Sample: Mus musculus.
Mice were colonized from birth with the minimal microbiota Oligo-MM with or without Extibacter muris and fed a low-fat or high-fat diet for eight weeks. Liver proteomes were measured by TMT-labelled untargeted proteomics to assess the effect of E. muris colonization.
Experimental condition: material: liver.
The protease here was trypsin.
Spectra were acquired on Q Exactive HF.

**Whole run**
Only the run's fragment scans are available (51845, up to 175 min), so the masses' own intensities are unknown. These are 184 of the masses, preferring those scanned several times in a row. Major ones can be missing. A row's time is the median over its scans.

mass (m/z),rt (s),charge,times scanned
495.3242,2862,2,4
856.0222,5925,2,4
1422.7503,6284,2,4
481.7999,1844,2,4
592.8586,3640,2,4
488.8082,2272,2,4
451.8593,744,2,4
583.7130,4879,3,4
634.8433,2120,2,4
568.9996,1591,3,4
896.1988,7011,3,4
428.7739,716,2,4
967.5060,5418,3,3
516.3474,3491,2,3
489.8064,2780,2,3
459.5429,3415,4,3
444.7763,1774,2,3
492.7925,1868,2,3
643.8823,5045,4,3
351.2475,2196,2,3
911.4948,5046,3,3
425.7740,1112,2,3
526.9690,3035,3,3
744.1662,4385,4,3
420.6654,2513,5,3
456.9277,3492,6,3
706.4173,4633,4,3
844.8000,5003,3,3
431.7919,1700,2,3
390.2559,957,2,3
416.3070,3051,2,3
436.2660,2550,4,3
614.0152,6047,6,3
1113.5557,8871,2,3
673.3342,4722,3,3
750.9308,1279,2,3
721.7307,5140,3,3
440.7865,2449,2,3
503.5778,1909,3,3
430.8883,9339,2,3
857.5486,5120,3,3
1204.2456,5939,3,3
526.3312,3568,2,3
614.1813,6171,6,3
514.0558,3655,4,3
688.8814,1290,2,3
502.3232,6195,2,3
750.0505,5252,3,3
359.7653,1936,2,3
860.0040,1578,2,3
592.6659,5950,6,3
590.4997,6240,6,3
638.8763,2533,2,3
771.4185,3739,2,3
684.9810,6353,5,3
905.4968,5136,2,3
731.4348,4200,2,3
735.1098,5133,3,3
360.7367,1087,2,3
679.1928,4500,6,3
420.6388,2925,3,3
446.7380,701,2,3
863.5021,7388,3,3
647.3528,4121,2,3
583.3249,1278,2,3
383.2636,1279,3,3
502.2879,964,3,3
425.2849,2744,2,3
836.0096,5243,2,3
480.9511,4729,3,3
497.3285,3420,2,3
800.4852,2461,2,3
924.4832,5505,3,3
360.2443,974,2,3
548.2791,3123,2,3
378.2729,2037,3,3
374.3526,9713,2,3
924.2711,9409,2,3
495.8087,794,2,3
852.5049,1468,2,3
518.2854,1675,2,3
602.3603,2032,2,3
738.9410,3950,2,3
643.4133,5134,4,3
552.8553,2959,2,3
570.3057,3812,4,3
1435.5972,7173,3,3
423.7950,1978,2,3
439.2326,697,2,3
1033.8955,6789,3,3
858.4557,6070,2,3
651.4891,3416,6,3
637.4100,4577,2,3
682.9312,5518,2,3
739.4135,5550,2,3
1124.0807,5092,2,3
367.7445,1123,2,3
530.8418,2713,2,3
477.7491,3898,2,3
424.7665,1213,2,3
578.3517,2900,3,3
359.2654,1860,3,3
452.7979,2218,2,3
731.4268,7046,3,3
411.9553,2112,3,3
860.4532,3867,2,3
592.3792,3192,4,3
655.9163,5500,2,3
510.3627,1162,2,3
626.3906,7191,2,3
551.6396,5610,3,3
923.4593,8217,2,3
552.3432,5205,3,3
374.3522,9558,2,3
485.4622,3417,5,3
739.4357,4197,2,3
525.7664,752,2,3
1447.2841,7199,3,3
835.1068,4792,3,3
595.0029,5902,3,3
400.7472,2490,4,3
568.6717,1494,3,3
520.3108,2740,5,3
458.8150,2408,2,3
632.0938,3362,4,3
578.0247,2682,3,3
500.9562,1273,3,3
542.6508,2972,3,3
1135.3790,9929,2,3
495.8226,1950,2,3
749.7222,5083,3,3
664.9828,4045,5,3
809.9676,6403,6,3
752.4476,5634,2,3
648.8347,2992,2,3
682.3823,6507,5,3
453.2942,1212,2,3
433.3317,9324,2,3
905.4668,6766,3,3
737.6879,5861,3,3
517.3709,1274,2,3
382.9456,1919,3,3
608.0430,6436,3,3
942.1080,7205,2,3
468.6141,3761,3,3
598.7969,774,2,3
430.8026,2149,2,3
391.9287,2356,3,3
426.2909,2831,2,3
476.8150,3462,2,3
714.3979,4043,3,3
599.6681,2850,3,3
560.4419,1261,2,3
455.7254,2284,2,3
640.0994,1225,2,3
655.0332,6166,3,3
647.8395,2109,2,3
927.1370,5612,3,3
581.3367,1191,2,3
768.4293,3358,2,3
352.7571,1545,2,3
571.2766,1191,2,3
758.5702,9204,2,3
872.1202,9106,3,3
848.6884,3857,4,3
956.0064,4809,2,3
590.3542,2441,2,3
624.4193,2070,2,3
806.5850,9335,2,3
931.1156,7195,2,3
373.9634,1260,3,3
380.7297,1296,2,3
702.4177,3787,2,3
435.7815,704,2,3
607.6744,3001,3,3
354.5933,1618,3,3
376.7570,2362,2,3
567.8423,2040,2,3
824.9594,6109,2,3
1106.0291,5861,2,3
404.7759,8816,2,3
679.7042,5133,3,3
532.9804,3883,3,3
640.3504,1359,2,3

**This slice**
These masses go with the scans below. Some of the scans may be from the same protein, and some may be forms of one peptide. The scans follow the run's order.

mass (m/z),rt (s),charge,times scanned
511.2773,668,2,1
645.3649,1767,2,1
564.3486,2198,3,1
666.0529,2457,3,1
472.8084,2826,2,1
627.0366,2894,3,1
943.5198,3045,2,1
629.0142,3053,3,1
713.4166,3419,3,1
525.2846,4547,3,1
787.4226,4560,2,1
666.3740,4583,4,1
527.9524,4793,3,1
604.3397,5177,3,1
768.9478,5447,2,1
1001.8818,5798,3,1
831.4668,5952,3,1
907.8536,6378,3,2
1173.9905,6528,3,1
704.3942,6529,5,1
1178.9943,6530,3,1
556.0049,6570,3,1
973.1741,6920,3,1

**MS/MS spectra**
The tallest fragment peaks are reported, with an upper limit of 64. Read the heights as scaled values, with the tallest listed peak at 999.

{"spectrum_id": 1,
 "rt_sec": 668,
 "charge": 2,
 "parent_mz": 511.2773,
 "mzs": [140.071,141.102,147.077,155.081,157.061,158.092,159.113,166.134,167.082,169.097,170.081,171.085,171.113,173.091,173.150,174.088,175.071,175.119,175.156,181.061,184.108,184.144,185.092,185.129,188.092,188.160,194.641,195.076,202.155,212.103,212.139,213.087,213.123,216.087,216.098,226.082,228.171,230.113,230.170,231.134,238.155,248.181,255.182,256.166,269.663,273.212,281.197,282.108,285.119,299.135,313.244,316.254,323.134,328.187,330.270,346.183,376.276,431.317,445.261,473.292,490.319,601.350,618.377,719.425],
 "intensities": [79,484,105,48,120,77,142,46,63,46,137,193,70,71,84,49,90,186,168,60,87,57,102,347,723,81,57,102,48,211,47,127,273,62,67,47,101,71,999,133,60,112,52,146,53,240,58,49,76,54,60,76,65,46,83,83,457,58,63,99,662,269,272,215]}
Proposed peptide: SSQTQNK[TMT6plex]
Conf.: 0.99
Peak labels:
- a2, 147.077
- b2-H2O, 157.061
- b2, 175.071
- tag ion, 230.170
- b3-H2O, 285.119
- y1, 376.276
- y2-NH3, 473.292
- y2, 490.319
- y3-NH3, 601.350
- y3, 618.377
- y4, 719.425

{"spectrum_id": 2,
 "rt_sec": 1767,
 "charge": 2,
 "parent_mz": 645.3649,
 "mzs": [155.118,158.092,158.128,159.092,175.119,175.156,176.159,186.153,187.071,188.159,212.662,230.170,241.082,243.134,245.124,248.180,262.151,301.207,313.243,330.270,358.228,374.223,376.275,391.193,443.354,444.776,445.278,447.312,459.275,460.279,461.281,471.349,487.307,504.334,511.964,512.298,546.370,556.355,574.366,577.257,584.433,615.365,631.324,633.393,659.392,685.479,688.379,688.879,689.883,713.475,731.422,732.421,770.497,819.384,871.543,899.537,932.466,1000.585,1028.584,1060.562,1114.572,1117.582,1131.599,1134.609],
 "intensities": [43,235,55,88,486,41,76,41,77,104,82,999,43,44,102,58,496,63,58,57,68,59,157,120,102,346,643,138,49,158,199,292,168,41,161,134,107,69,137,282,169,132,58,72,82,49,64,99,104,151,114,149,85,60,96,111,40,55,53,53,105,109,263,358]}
Proposed peptide: [TMT6plex]-KLLEGEESR
Conf.: 0.65
Other possibilities: K[TMT6plex]LLEGEESR, 0.30
The fragments leave the site open.
Peak labels, assuming the first:
- y1-NH3, 158.092
- y1, 175.119
- tag ion, 230.170
- y2-NH3, 245.124
- y2, 262.151
- a1, 330.270
- y3, 391.193
- a2, 443.354
- b2, 471.349
- y5, 577.257
- b3, 584.433
- a4, 685.479
- b4, 713.475
- b5, 770.497
- y7, 819.384
- a6, 871.543
- b6, 899.537
- y8, 932.466
- a7, 1000.585
- b7, 1028.584

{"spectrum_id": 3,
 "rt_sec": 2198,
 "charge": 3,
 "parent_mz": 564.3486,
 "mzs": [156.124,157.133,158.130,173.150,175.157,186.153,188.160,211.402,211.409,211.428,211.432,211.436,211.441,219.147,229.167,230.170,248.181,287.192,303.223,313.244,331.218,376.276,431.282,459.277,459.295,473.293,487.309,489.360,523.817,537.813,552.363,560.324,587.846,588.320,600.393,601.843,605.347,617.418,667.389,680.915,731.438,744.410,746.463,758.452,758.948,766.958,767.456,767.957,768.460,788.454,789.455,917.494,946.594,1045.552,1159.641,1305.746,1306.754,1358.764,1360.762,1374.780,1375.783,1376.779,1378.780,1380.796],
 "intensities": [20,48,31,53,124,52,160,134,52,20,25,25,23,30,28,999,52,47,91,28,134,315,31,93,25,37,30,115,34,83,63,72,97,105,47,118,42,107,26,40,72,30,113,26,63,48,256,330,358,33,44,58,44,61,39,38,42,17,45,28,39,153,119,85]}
Proposed peptide: [TMT6plex]-TQEK[TMT6plex]EQIK[TMT6plex]
Conf.: 0.99
Peak labels:
- tag ion, 230.170
- a1, 303.223
- b1, 331.218
- y1, 376.276
- a2, 431.282
- b2, 459.277
- b4 2+, 473.293
- y2, 489.360
- b5 2+, 537.813
- y5 2+, 552.363
- a3, 560.324
- b3, 588.320
- y3-NH3, 600.393
- b6 2+, 601.843
- y3, 617.418
- y7 2+, 680.915
- int. QEK[TMT6plex]E, 744.410
- y4, 746.463

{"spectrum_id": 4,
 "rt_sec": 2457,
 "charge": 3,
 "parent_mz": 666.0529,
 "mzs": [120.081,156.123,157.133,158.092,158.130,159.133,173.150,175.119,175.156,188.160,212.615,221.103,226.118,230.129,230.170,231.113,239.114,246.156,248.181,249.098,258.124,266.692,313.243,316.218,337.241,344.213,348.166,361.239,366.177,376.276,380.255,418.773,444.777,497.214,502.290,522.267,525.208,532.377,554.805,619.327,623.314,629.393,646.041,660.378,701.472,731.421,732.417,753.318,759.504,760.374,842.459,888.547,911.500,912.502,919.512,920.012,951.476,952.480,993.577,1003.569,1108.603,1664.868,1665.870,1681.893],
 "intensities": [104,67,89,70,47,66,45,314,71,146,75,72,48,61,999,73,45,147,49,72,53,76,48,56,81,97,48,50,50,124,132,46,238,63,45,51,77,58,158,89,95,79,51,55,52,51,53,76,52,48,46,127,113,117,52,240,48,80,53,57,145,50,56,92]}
Proposed peptide: [TMT6plex]-NK[TMT6plex]YEDEINK[TMT6plex]R
Conf.: 0.99
Peak labels:
- y1-NH3, 158.092
- y1, 175.119
- tag ion, 230.170
- y2 2+, 266.692
- a1, 316.218
- b1, 344.213
- y4 2+, 380.255
- y5 2+, 444.777
- y6 2+, 502.290
- y2, 532.377
- b5 2+, 554.805
- b6 2+, 619.327
- y3-NH3, 629.393
- precursor-NH3 3+, 660.378
- b2, 701.472
- y4, 759.504
- y5, 888.547
- b4, 993.577
- y6, 1003.569
- b5, 1108.603

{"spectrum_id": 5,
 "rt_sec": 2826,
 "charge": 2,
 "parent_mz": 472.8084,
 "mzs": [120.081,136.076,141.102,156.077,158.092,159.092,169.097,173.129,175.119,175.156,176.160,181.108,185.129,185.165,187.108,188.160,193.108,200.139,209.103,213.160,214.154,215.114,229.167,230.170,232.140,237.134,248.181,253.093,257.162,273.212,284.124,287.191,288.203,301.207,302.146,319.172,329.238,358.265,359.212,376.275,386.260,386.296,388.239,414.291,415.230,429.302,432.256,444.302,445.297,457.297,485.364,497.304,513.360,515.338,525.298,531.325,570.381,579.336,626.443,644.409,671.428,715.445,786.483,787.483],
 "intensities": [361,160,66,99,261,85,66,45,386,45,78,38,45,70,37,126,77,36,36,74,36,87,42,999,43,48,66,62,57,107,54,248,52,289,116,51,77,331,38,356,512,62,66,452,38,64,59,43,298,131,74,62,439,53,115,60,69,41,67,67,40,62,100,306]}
Proposed peptide: [TMT6plex]-ALVISGR
Conf.: 0.99
Peak labels:
- y1-NH3, 158.092
- y1, 175.119
- y2-NH3, 215.114
- tag ion, 230.170
- y2, 232.140
- y5-H2O 2+, 257.162
- a1, 273.212
- b1, 301.207
- y3-NH3, 302.146
- y3, 319.172
- a2, 386.296
- b2, 414.291
- y4-NH3, 415.230
- y4, 432.256
- a3, 485.364
- b3, 513.360
- y5, 531.325
- b4, 626.443
- y6, 644.409

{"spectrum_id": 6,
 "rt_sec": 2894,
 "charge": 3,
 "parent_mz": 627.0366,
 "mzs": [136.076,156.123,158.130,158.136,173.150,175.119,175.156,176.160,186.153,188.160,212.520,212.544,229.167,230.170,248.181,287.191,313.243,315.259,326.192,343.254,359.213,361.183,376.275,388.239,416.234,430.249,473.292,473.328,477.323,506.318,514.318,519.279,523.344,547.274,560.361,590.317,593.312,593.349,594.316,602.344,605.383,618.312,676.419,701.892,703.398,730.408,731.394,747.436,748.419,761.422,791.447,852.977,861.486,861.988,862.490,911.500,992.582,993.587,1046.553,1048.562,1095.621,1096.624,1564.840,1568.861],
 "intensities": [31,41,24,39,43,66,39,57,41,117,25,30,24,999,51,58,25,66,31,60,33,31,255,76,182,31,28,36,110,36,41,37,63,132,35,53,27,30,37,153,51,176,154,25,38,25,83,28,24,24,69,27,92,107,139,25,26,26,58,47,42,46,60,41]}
Proposed peptide: [TMT6plex]-GEMAIK[TMT6plex]DAQTK[TMT6plex]
Conf.: 0.99
Peak labels:
- tag ion, 230.170
- b1, 287.191
- y1, 376.275
- a2, 388.239
- b2, 416.234
- y2, 477.323
- a3, 519.279
- b3, 547.274
- a4, 590.317
- b7 2+, 602.344
- y3, 605.383
- b4, 618.312
- y4, 676.419
- b9 2+, 701.892
- a5, 703.398
- b5, 731.394
- y5, 791.447

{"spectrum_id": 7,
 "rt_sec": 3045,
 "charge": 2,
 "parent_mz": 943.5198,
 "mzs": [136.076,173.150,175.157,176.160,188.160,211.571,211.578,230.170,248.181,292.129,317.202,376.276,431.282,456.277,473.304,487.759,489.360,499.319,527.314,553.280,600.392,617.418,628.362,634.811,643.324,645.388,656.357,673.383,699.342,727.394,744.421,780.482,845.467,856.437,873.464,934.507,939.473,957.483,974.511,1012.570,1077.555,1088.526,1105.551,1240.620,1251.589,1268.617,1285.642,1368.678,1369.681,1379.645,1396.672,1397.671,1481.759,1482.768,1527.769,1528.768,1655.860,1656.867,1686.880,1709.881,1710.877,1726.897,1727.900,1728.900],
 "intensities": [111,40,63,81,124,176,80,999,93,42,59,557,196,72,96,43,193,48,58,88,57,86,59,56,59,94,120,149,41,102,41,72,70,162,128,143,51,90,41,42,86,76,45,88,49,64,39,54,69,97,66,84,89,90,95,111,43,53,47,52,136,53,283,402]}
Proposed peptide: [TMT6plex]-SRAEAETMYQIK[TMT6plex] selected as M+1
Conf.: 0.99
Peak labels:
- immonium Y, 136.076
- tag ion, 230.170
- int. YQ, 292.129
- b1, 317.202
- y1, 376.276
- b2-NH3, 456.277
- b2, 473.304
- b7 2+, 487.759
- y2, 489.360
- b3-NH3, 527.314
- b8 2+, 553.280
- y3-NH3, 600.392
- y3, 617.418
- b9 2+, 634.811
- a4, 645.388
- b4-NH3, 656.357
- b4, 673.383
- b5-NH3, 727.394
- b5, 744.421
- y4, 780.482
- a6, 845.467
- b6-NH3, 856.437
- b6, 873.464
- precursor-NH3 2+, 934.507
- b7-NH3, 957.483
- b7, 974.511
- y6, 1012.570
- a8, 1077.555
- b8-NH3, 1088.526
- b8, 1105.551
- a9, 1240.620
- b9-NH3, 1251.589
- b9, 1268.617
- a10, 1368.678
- a10 M+1, 1369.681
- b10-NH3, 1379.645
- b10, 1396.672
- b10 M+1, 1397.671

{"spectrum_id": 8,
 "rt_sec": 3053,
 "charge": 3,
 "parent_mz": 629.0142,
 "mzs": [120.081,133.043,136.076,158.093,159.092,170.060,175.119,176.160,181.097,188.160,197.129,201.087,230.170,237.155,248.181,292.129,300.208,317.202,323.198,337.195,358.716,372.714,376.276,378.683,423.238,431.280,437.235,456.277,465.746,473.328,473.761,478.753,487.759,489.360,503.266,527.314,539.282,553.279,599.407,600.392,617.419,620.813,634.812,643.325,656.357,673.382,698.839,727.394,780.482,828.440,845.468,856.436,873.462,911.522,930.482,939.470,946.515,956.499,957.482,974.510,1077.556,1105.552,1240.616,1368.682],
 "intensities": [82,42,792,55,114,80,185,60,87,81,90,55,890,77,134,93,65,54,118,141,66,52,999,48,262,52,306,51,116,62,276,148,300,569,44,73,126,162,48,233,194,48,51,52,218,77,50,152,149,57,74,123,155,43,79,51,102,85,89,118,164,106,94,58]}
Proposed peptide: [TMT6plex]-SRAEAETMYQIK[TMT6plex]
Conf.: 0.99
Peak labels:
- immonium Y, 136.076
- int. AE, 201.087
- tag ion, 230.170
- b2 2+, 237.155
- int. YQ, 292.129
- b1, 317.202
- b4 2+, 337.195
- b5 2+, 372.714
- y1, 376.276
- b6 2+, 437.235
- b2-NH3, 456.277
- b7-H2O 2+, 478.753
- b7 2+, 487.759
- y2, 489.360
- b3-NH3, 527.314
- b8 2+, 553.279
- y3-H2O, 599.407
- y3-NH3, 600.392
- y3, 617.419
- b9 2+, 634.812
- b4-NH3, 656.357
- b4, 673.382
- b10 2+, 698.839
- b5-NH3, 727.394
- y4, 780.482
- a6, 845.468
- b6-NH3, 856.436
- b6, 873.462
- y5, 911.522
- a7, 946.515
- b7-H2O, 956.499
- b7-NH3, 957.482
- b7, 974.510
- a8, 1077.556
- b8, 1105.552

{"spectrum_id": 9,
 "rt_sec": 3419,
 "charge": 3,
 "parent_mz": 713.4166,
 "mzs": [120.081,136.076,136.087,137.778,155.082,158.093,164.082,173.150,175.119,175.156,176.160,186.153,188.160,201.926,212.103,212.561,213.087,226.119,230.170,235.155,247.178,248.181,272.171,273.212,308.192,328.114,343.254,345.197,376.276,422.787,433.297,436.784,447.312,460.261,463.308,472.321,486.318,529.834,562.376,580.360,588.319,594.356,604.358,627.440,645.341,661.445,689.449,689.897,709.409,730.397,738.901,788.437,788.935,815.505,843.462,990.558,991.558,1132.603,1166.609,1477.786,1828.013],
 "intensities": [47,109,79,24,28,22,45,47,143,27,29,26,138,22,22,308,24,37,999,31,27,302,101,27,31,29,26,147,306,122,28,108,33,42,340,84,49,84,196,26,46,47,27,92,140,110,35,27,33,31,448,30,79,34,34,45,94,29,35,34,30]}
Proposed peptide: [TMT6plex]-DGK[TMT6plex]LVSESSDVVSK[TMT6plex] selected as M+1
Conf.: 0.99
Peak labels:
- tag ion, 230.170
- b1, 345.197
- y1, 376.276
- b4 2+, 436.784
- y11 3+, 460.261
- y2, 463.308
- b5 2+, 486.318
- b6 2+, 529.834
- y3, 562.376
- b7 2+, 594.356
- int. GK[TMT6plex]LV, 627.440
- y4, 661.445
- b10 2+, 738.901
- b11 2+, 788.437
- b11 2+ M+1, 788.935
- y9, 1166.609

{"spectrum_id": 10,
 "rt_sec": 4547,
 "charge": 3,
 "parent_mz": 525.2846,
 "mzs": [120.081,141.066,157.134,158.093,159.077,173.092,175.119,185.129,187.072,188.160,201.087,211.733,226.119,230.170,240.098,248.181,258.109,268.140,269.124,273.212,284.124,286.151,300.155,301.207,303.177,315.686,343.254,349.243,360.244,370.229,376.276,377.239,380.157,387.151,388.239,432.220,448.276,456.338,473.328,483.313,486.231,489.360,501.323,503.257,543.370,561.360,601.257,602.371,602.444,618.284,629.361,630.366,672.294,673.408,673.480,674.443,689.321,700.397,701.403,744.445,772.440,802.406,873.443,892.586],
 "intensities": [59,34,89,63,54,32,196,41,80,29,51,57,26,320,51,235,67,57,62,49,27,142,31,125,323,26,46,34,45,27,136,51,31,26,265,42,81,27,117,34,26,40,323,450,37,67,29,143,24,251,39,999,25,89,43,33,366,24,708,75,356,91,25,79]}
Proposed peptide: [TMT6plex]-ASLEAAIADAEQR
Conf.: 0.99
Peak labels:
- int. AI-CO, 157.134
- y1-NH3, 158.093
- int. AD-CO, 159.077
- int. EA-CO, 173.092
- y1, 175.119
- int. AI, 185.129
- int. AD, 187.072
- int. EA, 201.087
- tag ion, 230.170
- int. EQ-H2O, 240.098
- int. EQ, 258.109
- a1, 273.212
- y2-NH3, 286.151
- int. IAD, 300.155
- b1, 301.207
- y2, 303.177
- a2, 360.244
- b2-H2O, 370.229
- int. ADAE, 387.151
- b2, 388.239
- y3, 432.220
- a3, 473.328
- b3-H2O, 483.313
- y4-NH3, 486.231
- b3, 501.323
- y4, 503.257
- y5-NH3, 601.257
- a4, 602.371
- y5, 618.284
- b4, 630.366
- y6-NH3, 672.294
- a5, 673.408
- y6, 689.321
- b5, 701.403
- a6, 744.445
- b6, 772.440
- y7, 802.406
- y8, 873.443

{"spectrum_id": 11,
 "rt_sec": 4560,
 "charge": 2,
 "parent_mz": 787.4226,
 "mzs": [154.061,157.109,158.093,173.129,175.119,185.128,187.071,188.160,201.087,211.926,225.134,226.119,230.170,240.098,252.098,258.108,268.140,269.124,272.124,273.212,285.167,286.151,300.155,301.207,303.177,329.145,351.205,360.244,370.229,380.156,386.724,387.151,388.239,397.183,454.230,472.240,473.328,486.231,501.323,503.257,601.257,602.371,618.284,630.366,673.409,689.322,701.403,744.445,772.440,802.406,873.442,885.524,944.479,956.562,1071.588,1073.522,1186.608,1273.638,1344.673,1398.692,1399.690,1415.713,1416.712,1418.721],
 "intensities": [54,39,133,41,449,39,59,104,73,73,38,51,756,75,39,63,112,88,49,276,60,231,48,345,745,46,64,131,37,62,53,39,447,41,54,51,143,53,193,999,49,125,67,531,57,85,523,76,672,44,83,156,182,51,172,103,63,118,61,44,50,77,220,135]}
Same neutral mass as scan 10, in a different charge state and at about the same time. Shared peaks include scan 10's b6, y1, y2, y4, y5, y6, y7 and y8.
Proposed peptide: [TMT6plex]-ASLEAAIADAEQR
Conf.: 0.99
Peak labels:
- y1-H2O, 157.109
- y1-NH3, 158.093
- y1, 175.119
- int. AI, 185.128
- int. AD, 187.071
- int. EA, 201.087
- tag ion, 230.170
- int. EQ-H2O, 240.098
- int. EQ, 258.108
- int. EAA, 272.124
- a1, 273.212
- y2-H2O, 285.167
- y2-NH3, 286.151
- int. IAD, 300.155
- b1, 301.207
- y2, 303.177
- int. AEQ, 329.145
- a2, 360.244
- b2-H2O, 370.229
- int. ADAE, 387.151
- b2, 388.239
- a3, 473.328
- y4-NH3, 486.231
- b3, 501.323
- y4, 503.257
- y5-NH3, 601.257
- a4, 602.371
- y5, 618.284
- b4, 630.366
- a5, 673.409
- y6, 689.322
- b5, 701.403
- a6, 744.445
- b6, 772.440
- y7, 802.406
- y8, 873.442
- b7, 885.524
- y9, 944.479
- b8, 956.562
- b9, 1071.588
- y10, 1073.522
- y11, 1186.608
- y12, 1273.638

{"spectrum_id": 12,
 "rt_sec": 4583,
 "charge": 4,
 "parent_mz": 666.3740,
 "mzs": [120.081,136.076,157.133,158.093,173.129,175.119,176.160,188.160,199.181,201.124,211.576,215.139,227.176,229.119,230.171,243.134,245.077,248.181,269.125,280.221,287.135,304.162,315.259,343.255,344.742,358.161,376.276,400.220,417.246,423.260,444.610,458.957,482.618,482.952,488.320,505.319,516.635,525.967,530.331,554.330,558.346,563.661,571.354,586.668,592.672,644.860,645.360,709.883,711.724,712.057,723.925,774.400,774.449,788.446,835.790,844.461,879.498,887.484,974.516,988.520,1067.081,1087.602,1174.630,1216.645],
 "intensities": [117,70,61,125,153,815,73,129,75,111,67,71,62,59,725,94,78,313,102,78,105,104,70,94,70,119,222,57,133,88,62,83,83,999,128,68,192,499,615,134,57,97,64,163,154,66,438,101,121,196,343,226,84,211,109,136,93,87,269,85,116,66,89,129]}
Proposed peptide: [TMT6plex]-K[TMT6plex]EEK[TMT6plex]EDEISLEDLIER
Conf.: 0.99
Peak labels:
- y1-NH3, 158.093
- int. IS-CO, 173.129
- y1, 175.119
- int. LI-CO, 199.181
- int. IS, 201.124
- int. EI-CO, 215.139
- int. LI, 227.176
- int. DL, 229.119
- tag ion, 230.171
- int. EI, 243.134
- int. ED, 245.077
- y2-NH3, 287.135
- y2, 304.162
- int. DEI, 358.161
- y3-NH3, 400.220
- y3, 417.246
- b3 2+, 423.260
- b5 3+, 444.610
- b6 3+, 482.952
- b7 3+, 525.967
- y4, 530.331
- b8 3+, 563.661
- b9 3+, 592.672
- y5, 645.360
- b12 3+, 711.724
- b12 3+ M+1, 712.057
- b6 2+, 723.925
- y6, 774.400
- b7 2+, 788.446
- b9-H2O 2+, 879.498
- y7, 887.484
- y8, 974.516
- b12 2+, 1067.081
- y9, 1087.602
- y10, 1216.645

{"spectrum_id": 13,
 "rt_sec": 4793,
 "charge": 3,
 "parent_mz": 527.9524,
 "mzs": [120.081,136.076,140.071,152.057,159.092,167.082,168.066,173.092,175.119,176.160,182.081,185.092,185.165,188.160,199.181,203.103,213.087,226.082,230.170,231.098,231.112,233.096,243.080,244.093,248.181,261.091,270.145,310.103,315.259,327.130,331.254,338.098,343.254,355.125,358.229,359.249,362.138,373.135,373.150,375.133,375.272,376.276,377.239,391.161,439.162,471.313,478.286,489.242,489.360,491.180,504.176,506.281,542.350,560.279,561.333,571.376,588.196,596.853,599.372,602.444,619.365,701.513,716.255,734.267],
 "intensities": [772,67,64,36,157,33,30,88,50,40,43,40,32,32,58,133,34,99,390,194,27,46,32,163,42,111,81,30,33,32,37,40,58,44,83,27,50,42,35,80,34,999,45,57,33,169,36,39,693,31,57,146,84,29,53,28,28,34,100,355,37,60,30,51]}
Proposed peptide: TEMENEFVLIK[TMT6plex]
Conf.: 0.99
Peak labels:
- immonium F, 120.081
- a2, 203.103
- b2-H2O, 213.087
- int. EN-H2O, 226.082
- tag ion, 230.170
- b2, 231.098
- int. EM-CO, 233.096
- int. EM-H2O, 243.080
- int. EN, 244.093
- int. EM, 261.091
- int. ENE-H2O, 355.125
- y1-NH3, 359.249
- b3, 362.138
- int. ENE, 373.135
- int. NEF-H2O, 373.150
- int. MEN, 375.133
- y1, 376.276
- int. NEF, 391.161
- y2, 489.360
- b4, 491.180
- int. EMEN, 504.176
- b5-NH3, 588.196
- y3, 602.444
- y4, 701.513
- b6-H2O, 716.255
- b6, 734.267

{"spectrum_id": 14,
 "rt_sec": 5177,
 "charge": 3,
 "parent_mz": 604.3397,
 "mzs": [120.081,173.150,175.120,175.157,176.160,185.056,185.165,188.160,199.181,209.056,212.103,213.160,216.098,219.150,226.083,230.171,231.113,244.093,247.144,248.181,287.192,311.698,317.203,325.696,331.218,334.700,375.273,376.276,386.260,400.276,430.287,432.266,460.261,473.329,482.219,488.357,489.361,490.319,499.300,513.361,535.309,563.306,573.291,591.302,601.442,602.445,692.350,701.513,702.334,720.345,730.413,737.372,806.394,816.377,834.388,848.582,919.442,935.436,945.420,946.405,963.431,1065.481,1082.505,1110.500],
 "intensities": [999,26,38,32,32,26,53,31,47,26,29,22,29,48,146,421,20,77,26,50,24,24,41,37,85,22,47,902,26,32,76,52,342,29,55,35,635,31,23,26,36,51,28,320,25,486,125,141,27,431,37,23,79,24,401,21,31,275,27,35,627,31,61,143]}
Relative to scan 13, the neutral mass is about 229.16 Da heavier. Shared peaks include that scan's y1, y2, y3 and y4. Moved by the same mass: that scan's b2 to 460.261, b3 to 591.302, b4 to 720.345, b6 to 963.431.
Proposed peptide: [TMT6plex]-TEMENEFVLIK[TMT6plex]
Conf.: 0.99
Peak labels:
- immonium F, 120.081
- int. VL-CO, 185.165
- int. VL, 213.160
- int. EN-CO, 216.098
- int. FV-CO, 219.150
- int. EN-H2O, 226.083
- tag ion, 230.171
- int. EN, 244.093
- int. FV, 247.144
- b1, 331.218
- y1, 376.276
- a2, 432.266
- b2, 460.261
- y2, 489.361
- a3, 563.306
- b3-H2O, 573.291
- b3, 591.302
- y3, 602.445
- a4, 692.350
- y4, 701.513
- b4-H2O, 702.334
- b4, 720.345
- a5, 806.394
- b5-H2O, 816.377
- b5, 834.388
- y5, 848.582
- a6, 935.436
- b6-H2O, 945.420
- b6-NH3, 946.405
- b6, 963.431
- a7, 1082.505
- b7, 1110.500

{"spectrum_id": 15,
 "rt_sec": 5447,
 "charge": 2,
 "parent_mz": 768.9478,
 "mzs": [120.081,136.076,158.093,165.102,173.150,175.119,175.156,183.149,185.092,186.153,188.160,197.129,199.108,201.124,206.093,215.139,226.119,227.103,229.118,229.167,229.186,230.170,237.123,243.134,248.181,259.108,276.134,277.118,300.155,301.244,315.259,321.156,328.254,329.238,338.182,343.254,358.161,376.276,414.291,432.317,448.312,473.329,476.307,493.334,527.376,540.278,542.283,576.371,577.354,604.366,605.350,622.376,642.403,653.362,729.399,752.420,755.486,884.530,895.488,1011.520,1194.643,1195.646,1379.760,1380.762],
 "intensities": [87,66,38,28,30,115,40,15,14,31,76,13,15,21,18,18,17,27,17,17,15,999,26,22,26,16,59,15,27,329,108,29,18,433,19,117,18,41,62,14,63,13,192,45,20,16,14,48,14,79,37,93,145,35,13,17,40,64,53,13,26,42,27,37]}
Proposed peptide: [TMT6plex]-LALDIEITTYR
Conf.: 0.99
Peak labels:
- immonium Y, 136.076
- y1-NH3, 158.093
- y1, 175.119
- tag ion, 230.170
- int. ALD, 300.155
- a1, 315.259
- y2-NH3, 321.156
- y2, 338.182
- b1, 343.254
- int. DIE, 358.161
- b2, 414.291
- b3, 527.376
- y4, 540.278
- b4, 642.403
- y5, 653.362
- b5, 755.486
- b6, 884.530
- y7, 895.488
- y10, 1194.643

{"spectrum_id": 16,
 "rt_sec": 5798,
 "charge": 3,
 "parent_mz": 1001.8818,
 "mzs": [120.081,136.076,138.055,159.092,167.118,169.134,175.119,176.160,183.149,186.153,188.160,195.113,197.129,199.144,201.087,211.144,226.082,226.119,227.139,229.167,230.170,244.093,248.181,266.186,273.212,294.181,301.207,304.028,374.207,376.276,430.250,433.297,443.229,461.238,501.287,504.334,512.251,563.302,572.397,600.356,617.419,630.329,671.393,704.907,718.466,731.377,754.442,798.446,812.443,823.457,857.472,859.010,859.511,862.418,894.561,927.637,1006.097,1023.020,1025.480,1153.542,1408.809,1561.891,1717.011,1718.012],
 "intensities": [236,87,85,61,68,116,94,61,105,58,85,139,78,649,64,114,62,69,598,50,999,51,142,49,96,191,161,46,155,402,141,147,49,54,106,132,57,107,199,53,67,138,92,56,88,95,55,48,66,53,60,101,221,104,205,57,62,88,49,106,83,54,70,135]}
Proposed peptide: [TMT6plex]-AEAETMYQIK[TMT6plex]YEELQTLAGK[TMT6plex]
Conf.: 0.99
Peak labels:
- immonium Y, 136.076
- tag ion, 230.170
- a1, 273.212
- b1, 301.207
- y1, 376.276
- b2, 430.250
- y2, 433.297
- b3, 501.287
- y3, 504.334
- y4, 617.419
- b4, 630.329
- y5, 718.466
- b5, 731.377
- b10 2+, 812.443
- b6, 862.418
- b13 2+, 1023.020
- b7, 1025.480
- b8, 1153.542

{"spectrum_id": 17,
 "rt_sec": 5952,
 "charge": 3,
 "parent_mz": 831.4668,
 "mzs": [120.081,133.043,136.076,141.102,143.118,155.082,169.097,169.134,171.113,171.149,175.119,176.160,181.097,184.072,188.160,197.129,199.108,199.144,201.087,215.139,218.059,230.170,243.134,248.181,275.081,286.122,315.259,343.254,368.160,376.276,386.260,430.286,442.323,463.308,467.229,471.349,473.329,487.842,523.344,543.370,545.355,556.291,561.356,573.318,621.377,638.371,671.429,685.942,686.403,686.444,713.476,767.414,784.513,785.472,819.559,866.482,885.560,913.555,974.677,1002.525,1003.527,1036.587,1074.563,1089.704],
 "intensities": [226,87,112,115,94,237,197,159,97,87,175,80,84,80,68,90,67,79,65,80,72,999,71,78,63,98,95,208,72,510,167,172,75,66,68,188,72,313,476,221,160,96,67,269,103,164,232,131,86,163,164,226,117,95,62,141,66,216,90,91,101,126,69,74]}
Proposed peptide: LK[TMT6plex]LEAELGNMQGLVEDFK[TMT6plex]
Conf.: 0.99
Peak labels:
- immonium F, 120.081
- tag ion, 230.170
- y1, 376.276
- b2, 471.349
- y2, 523.344
- y3, 638.371
- int. K[TMT6plex]LEA, 671.429
- b4, 713.476
- y4, 767.414
- b5, 784.513
- y5, 866.482
- a6, 885.560
- b6, 913.555
- y16-H2O 2+, 1002.525
- y7, 1036.587

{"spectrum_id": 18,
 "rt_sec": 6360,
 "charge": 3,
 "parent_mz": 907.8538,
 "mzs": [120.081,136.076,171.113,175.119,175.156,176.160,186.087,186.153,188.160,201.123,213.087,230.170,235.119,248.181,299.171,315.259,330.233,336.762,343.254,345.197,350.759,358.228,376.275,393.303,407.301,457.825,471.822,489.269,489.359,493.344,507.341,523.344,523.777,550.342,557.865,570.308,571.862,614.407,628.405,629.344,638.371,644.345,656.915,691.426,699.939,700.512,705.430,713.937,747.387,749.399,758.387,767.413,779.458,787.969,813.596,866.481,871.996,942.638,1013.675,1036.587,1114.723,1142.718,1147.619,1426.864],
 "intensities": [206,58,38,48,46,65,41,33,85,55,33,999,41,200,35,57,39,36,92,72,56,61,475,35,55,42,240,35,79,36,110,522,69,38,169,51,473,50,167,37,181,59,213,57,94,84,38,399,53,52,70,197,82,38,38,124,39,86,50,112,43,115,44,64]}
Against scan 17, this peptide measures about 229.16 Da heavier. The peaks in common include scan 17's y1, y2, y3, y4, y5 and y7. Moved by the same mass: scan 17's b2 to 700.512, b4 to 942.638, b5 to 1013.675, b6 to 1142.718.
Proposed peptide: [TMT6plex]-LK[TMT6plex]LEAELGNMQGLVEDFK[TMT6plex]
Conf.: 0.99
Peak labels:
- immonium F, 120.081
- int. LG, 171.113
- int. QG, 186.087
- tag ion, 230.170
- int. QGL, 299.171
- a1, 315.259
- b1, 343.254
- b2 2+, 350.759
- y1, 376.275
- b3 2+, 407.301
- b4 2+, 471.822
- b5 2+, 507.341
- y2, 523.344
- b6 2+, 571.862
- b7 2+, 628.405
- y3, 638.371
- b8 2+, 656.915
- b2, 700.512
- b9-NH3 2+, 705.430
- b9 2+, 713.937
- y4-H2O, 749.399
- y4, 767.413
- b10 2+, 779.458
- b3, 813.596
- y5, 866.481
- b12 2+, 871.996
- b4, 942.638
- b5, 1013.675
- y7, 1036.587
- a6, 1114.723
- b6, 1142.718
- y8-NH3, 1147.619
- b9, 1426.864

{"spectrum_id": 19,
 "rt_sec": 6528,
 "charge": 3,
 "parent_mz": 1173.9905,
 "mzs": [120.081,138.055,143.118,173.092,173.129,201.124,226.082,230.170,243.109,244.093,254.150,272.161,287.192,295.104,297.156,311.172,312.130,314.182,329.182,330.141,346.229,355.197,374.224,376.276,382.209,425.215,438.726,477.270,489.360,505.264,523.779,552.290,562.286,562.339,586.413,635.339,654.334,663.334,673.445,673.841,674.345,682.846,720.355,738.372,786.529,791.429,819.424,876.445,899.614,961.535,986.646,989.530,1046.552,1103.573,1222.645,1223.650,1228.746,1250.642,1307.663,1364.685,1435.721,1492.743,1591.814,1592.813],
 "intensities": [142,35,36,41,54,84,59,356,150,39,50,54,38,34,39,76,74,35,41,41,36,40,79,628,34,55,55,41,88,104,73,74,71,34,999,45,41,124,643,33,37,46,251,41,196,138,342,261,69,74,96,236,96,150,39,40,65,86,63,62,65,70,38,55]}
Proposed peptide: [TMT6plex]-GSMGTGVGLGGFGGAGVGGITAVTVNQSLLSPLK[TMT6plex] selected as M+2
Conf.: 0.99
Peak labels:
- immonium F, 120.081
- int. TA, 173.092
- int. VT-CO, 173.129
- int. VT, 201.124
- tag ion, 230.170
- int. NQ, 243.109
- int. GIT-H2O, 254.150
- int. GIT, 272.161
- b1, 287.192
- int. QSL-H2O, 311.172
- int. NQS-H2O, 312.130
- int. QSL, 329.182
- int. NQS, 330.141
- a2, 346.229
- b2, 374.224
- y1, 376.276
- a3, 477.270
- y2, 489.360
- b3, 505.264
- b4, 562.286
- y3, 586.413
- a5, 635.339
- b5, 663.334
- y4, 673.445
- b6, 720.355
- y5, 786.529
- a7, 791.429
- b7, 819.424
- b8, 876.445
- y6, 899.614
- a9, 961.535
- y7, 986.646
- b9, 989.530
- b10, 1046.552
- b11, 1103.573
- a12, 1222.645
- a12 M+1, 1223.650
- y9, 1228.746
- b12, 1250.642
- b13, 1307.663
- b14, 1364.685
- b15, 1435.721
- b16, 1492.743
- b17, 1591.814
- b17 M+1, 1592.813

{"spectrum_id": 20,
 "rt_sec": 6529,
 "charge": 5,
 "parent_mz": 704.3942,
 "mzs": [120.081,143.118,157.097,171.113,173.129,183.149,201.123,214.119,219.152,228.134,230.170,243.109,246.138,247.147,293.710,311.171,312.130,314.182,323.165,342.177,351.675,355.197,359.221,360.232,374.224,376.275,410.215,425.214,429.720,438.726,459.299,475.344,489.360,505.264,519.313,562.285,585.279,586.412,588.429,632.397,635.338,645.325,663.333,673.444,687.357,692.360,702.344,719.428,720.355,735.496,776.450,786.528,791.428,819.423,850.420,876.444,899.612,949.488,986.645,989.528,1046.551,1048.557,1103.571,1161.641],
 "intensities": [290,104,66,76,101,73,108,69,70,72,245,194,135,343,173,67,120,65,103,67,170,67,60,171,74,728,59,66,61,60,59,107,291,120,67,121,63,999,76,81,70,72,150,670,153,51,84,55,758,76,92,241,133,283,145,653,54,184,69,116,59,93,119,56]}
Proposed peptide: [TMT6plex]-GSMGTGVGLGGFGGAGVGGITAVTVNQSLLSPLK[TMT6plex]
Conf.: 0.99
Peak labels:
- immonium F, 120.081
- int. GL-CO, 143.118
- int. GV, 157.097
- int. GL, 171.113
- int. VT-CO, 173.129
- int. VT, 201.123
- int. VN, 214.119
- int. GLG, 228.134
- tag ion, 230.170
- int. NQ, 243.109
- y3 2+, 293.710
- int. VNQ, 342.177
- b2, 374.224
- y1, 376.275
- y2, 489.360
- b3, 505.264
- b4, 562.285
- y3, 586.412
- a5, 635.338
- b5-H2O, 645.325
- b5, 663.333
- y4, 673.444
- a6, 692.360
- b6-H2O, 702.344
- b6, 720.355
- y5, 786.528
- a7, 791.428
- b7, 819.423
- b8, 876.444
- y6, 899.612
- y7, 986.645
- b9, 989.528
- b10, 1046.551
- b11, 1103.571

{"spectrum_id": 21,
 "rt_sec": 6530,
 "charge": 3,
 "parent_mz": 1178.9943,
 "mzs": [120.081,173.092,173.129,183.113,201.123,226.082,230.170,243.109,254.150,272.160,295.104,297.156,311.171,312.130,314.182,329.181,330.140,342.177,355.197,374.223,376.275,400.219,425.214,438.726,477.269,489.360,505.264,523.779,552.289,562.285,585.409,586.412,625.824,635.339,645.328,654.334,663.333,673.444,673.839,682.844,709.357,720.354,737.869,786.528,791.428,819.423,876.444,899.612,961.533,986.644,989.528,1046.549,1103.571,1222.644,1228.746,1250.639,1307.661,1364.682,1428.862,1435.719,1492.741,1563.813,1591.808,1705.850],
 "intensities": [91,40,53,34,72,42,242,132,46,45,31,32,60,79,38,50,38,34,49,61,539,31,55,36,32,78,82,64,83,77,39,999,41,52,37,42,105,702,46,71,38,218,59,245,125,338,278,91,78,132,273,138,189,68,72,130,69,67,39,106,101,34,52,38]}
Proposed peptide: [TMT6plex]-GSMGTGVGLGGFGGAGVGGITAVTVNQSLLSP[Oxidation]LK[TMT6plex] selected as M+1
Conf.: 0.90
Peak labels:
- immonium F, 120.081
- int. TA, 173.092
- int. VT-CO, 173.129
- int. VT-H2O, 183.113
- int. VT, 201.123
- tag ion, 230.170
- int. NQ, 243.109
- int. GIT-H2O, 254.150
- int. GIT, 272.160
- int. QSL-H2O, 311.171
- int. NQS-H2O, 312.130
- int. QSL, 329.181
- int. NQS, 330.140
- int. VNQ, 342.177
- b2, 374.223
- y1, 376.275
- a3, 477.269
- y2, 489.360
- b3, 505.264
- b4, 562.285
- a5, 635.339
- b5-H2O, 645.328
- b5, 663.333
- b6, 720.354
- a7, 791.428
- b7, 819.423
- b8, 876.444
- a9, 961.533
- b9, 989.528
- b10, 1046.549
- b11, 1103.571
- a12, 1222.644
- b12, 1250.639
- b13, 1307.661
- b14, 1364.682
- b15, 1435.719
- b16, 1492.741
- a17, 1563.813
- b17, 1591.808
- b19, 1705.850

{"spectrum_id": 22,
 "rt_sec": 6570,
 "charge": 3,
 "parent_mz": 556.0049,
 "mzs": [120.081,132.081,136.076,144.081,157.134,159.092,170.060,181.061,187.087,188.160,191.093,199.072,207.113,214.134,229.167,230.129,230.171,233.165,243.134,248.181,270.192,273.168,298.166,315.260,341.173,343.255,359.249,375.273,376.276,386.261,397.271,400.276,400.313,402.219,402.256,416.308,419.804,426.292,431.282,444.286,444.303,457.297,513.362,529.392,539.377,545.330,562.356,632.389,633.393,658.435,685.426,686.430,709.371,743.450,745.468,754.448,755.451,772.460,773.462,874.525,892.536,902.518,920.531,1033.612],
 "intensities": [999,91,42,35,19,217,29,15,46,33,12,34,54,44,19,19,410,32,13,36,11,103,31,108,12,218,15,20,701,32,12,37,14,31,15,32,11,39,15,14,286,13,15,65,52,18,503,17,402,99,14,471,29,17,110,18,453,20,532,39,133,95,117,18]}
Proposed peptide: [TMT6plex]-ITLESFLAWK[TMT6plex]
Conf.: 0.99
Peak labels:
- immonium F, 120.081
- immonium W, 159.092
- tag ion, 230.171
- int. LE, 243.134
- y2-NH3 2+, 273.168
- a1, 315.260
- b1, 343.255
- y1-NH3, 359.249
- y1, 376.276
- a2, 416.308
- b2-H2O, 426.292
- b2, 444.303
- a3, 529.392
- b3-H2O, 539.377
- y2-NH3, 545.330
- y2, 562.356
- y3, 633.393
- a4, 658.435
- b4, 686.430
- a5, 745.468
- b5-H2O, 755.451
- b5, 773.462
- a6, 892.536
- b6-H2O, 902.518
- b6, 920.531
- b7, 1033.612

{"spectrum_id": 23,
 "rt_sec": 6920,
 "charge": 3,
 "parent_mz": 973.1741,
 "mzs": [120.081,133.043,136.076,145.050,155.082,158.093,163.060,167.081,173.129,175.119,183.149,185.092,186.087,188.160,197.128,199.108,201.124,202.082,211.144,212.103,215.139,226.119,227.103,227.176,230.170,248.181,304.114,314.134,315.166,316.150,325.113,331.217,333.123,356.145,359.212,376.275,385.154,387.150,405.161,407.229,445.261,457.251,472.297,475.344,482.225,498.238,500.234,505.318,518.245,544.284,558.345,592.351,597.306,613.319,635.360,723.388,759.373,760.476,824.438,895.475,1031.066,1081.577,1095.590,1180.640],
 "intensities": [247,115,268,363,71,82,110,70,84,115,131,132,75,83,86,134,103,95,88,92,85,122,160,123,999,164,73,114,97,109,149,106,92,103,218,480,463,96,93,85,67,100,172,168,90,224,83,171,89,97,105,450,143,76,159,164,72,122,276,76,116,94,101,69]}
Proposed peptide: TTSDLLLVMSNLYSLNAGSLTMSEK[TMT6plex]
Conf.: 0.90
Peak labels:
- immonium Y, 136.076
- b2-H2O, 185.092
- tag ion, 230.170
- int. TSD, 304.114
- int. SNL, 315.166
- int. SDL, 316.150
- int. MSN, 333.123
- y1, 376.275
- b4-H2O, 387.150
- b4, 405.161
- b5-H2O, 500.234
- y2, 505.318
- b5, 518.245
- y3, 592.351
- b6-H2O, 613.319
- y4, 723.388
- y5, 824.438
- y8, 1081.577

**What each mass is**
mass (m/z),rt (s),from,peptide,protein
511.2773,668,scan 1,SSQTQNK[TMT6plex],Set
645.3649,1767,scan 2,[TMT6plex]-KLLEGEESR (site uncertain),Krt8 (or a close relative)
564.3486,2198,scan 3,[TMT6plex]-TQEK[TMT6plex]EQIK[TMT6plex],Krt8 (or a close relative)
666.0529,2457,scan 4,[TMT6plex]-NK[TMT6plex]YEDEINK[TMT6plex]R,Krt8 (or a close relative)
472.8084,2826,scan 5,[TMT6plex]-ALVISGR,Zc3h15
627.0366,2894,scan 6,[TMT6plex]-GEMAIK[TMT6plex]DAQTK[TMT6plex],Krt8 (or a close relative)
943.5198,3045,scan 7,[TMT6plex]-SRAEAETMYQIK[TMT6plex] selected as M+1,Krt8 (or a close relative)
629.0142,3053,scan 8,[TMT6plex]-SRAEAETMYQIK[TMT6plex],Krt8 (or a close relative)
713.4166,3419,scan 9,[TMT6plex]-DGK[TMT6plex]LVSESSDVVSK[TMT6plex] selected as M+1,Krt8 (or a close relative)
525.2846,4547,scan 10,[TMT6plex]-ASLEAAIADAEQR,Krt8 (or a close relative)
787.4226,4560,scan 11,[TMT6plex]-ASLEAAIADAEQR,Krt8 (or a close relative)
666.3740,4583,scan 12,[TMT6plex]-K[TMT6plex]EEK[TMT6plex]EDEISLEDLIER,Zc3h15
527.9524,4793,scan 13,TEMENEFVLIK[TMT6plex],Krt8 (or a close relative)
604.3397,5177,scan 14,[TMT6plex]-TEMENEFVLIK[TMT6plex],Krt8 (or a close relative)
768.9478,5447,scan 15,[TMT6plex]-LALDIEITTYR,Krt8 (or a close relative)
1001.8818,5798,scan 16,[TMT6plex]-AEAETMYQIK[TMT6plex]YEELQTLAGK[TMT6plex],Krt8 (or a close relative)
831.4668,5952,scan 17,LK[TMT6plex]LEAELGNMQGLVEDFK[TMT6plex],Krt8 (or a close relative)
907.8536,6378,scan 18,[TMT6plex]-LK[TMT6plex]LEAELGNMQGLVEDFK[TMT6plex],Krt8 (or a close relative)
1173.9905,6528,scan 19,[TMT6plex]-GSMGTGVGLGGFGGAGVGGITAVTVNQSLLSPLK[TMT6plex] selected as M+2,Krt8 (or a close relative)
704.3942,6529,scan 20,[TMT6plex]-GSMGTGVGLGGFGGAGVGGITAVTVNQSLLSPLK[TMT6plex],Krt8 (or a close relative)
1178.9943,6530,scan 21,[TMT6plex]-GSMGTGVGLGGFGGAGVGGITAVTVNQSLLSP[Oxidation]LK[TMT6plex] selected as M+1,Krt8 (or a close relative)
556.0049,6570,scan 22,[TMT6plex]-ITLESFLAWK[TMT6plex],Zc3h15
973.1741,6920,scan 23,TTSDLLLVMSNLYSLNAGSLTMSEK[TMT6plex],Ugp2

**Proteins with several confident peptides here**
- Scans 2, 3, 4, 6, 7, 8, 9, 10, 11, 13, 14, 15, 16, 17, 18, 19, 20 and 21: 12 peptides of Keratin, type II cytoskeletal 8 (Krt8, P11679). These scans cover residues 50-83, 95-102, 165-203, 280-301, 335-358, 388-407 and 477-490 of its 490 residues. 2 of the peptides could also come from a close relative.
- Scans 5, 12 and 22: 3 peptides of Zinc finger CCCH domain-containing protein 15 (Zc3h15, Q3TIV5). These scans cover residues 223-238, 250-259 and 286-292 of its 426 residues.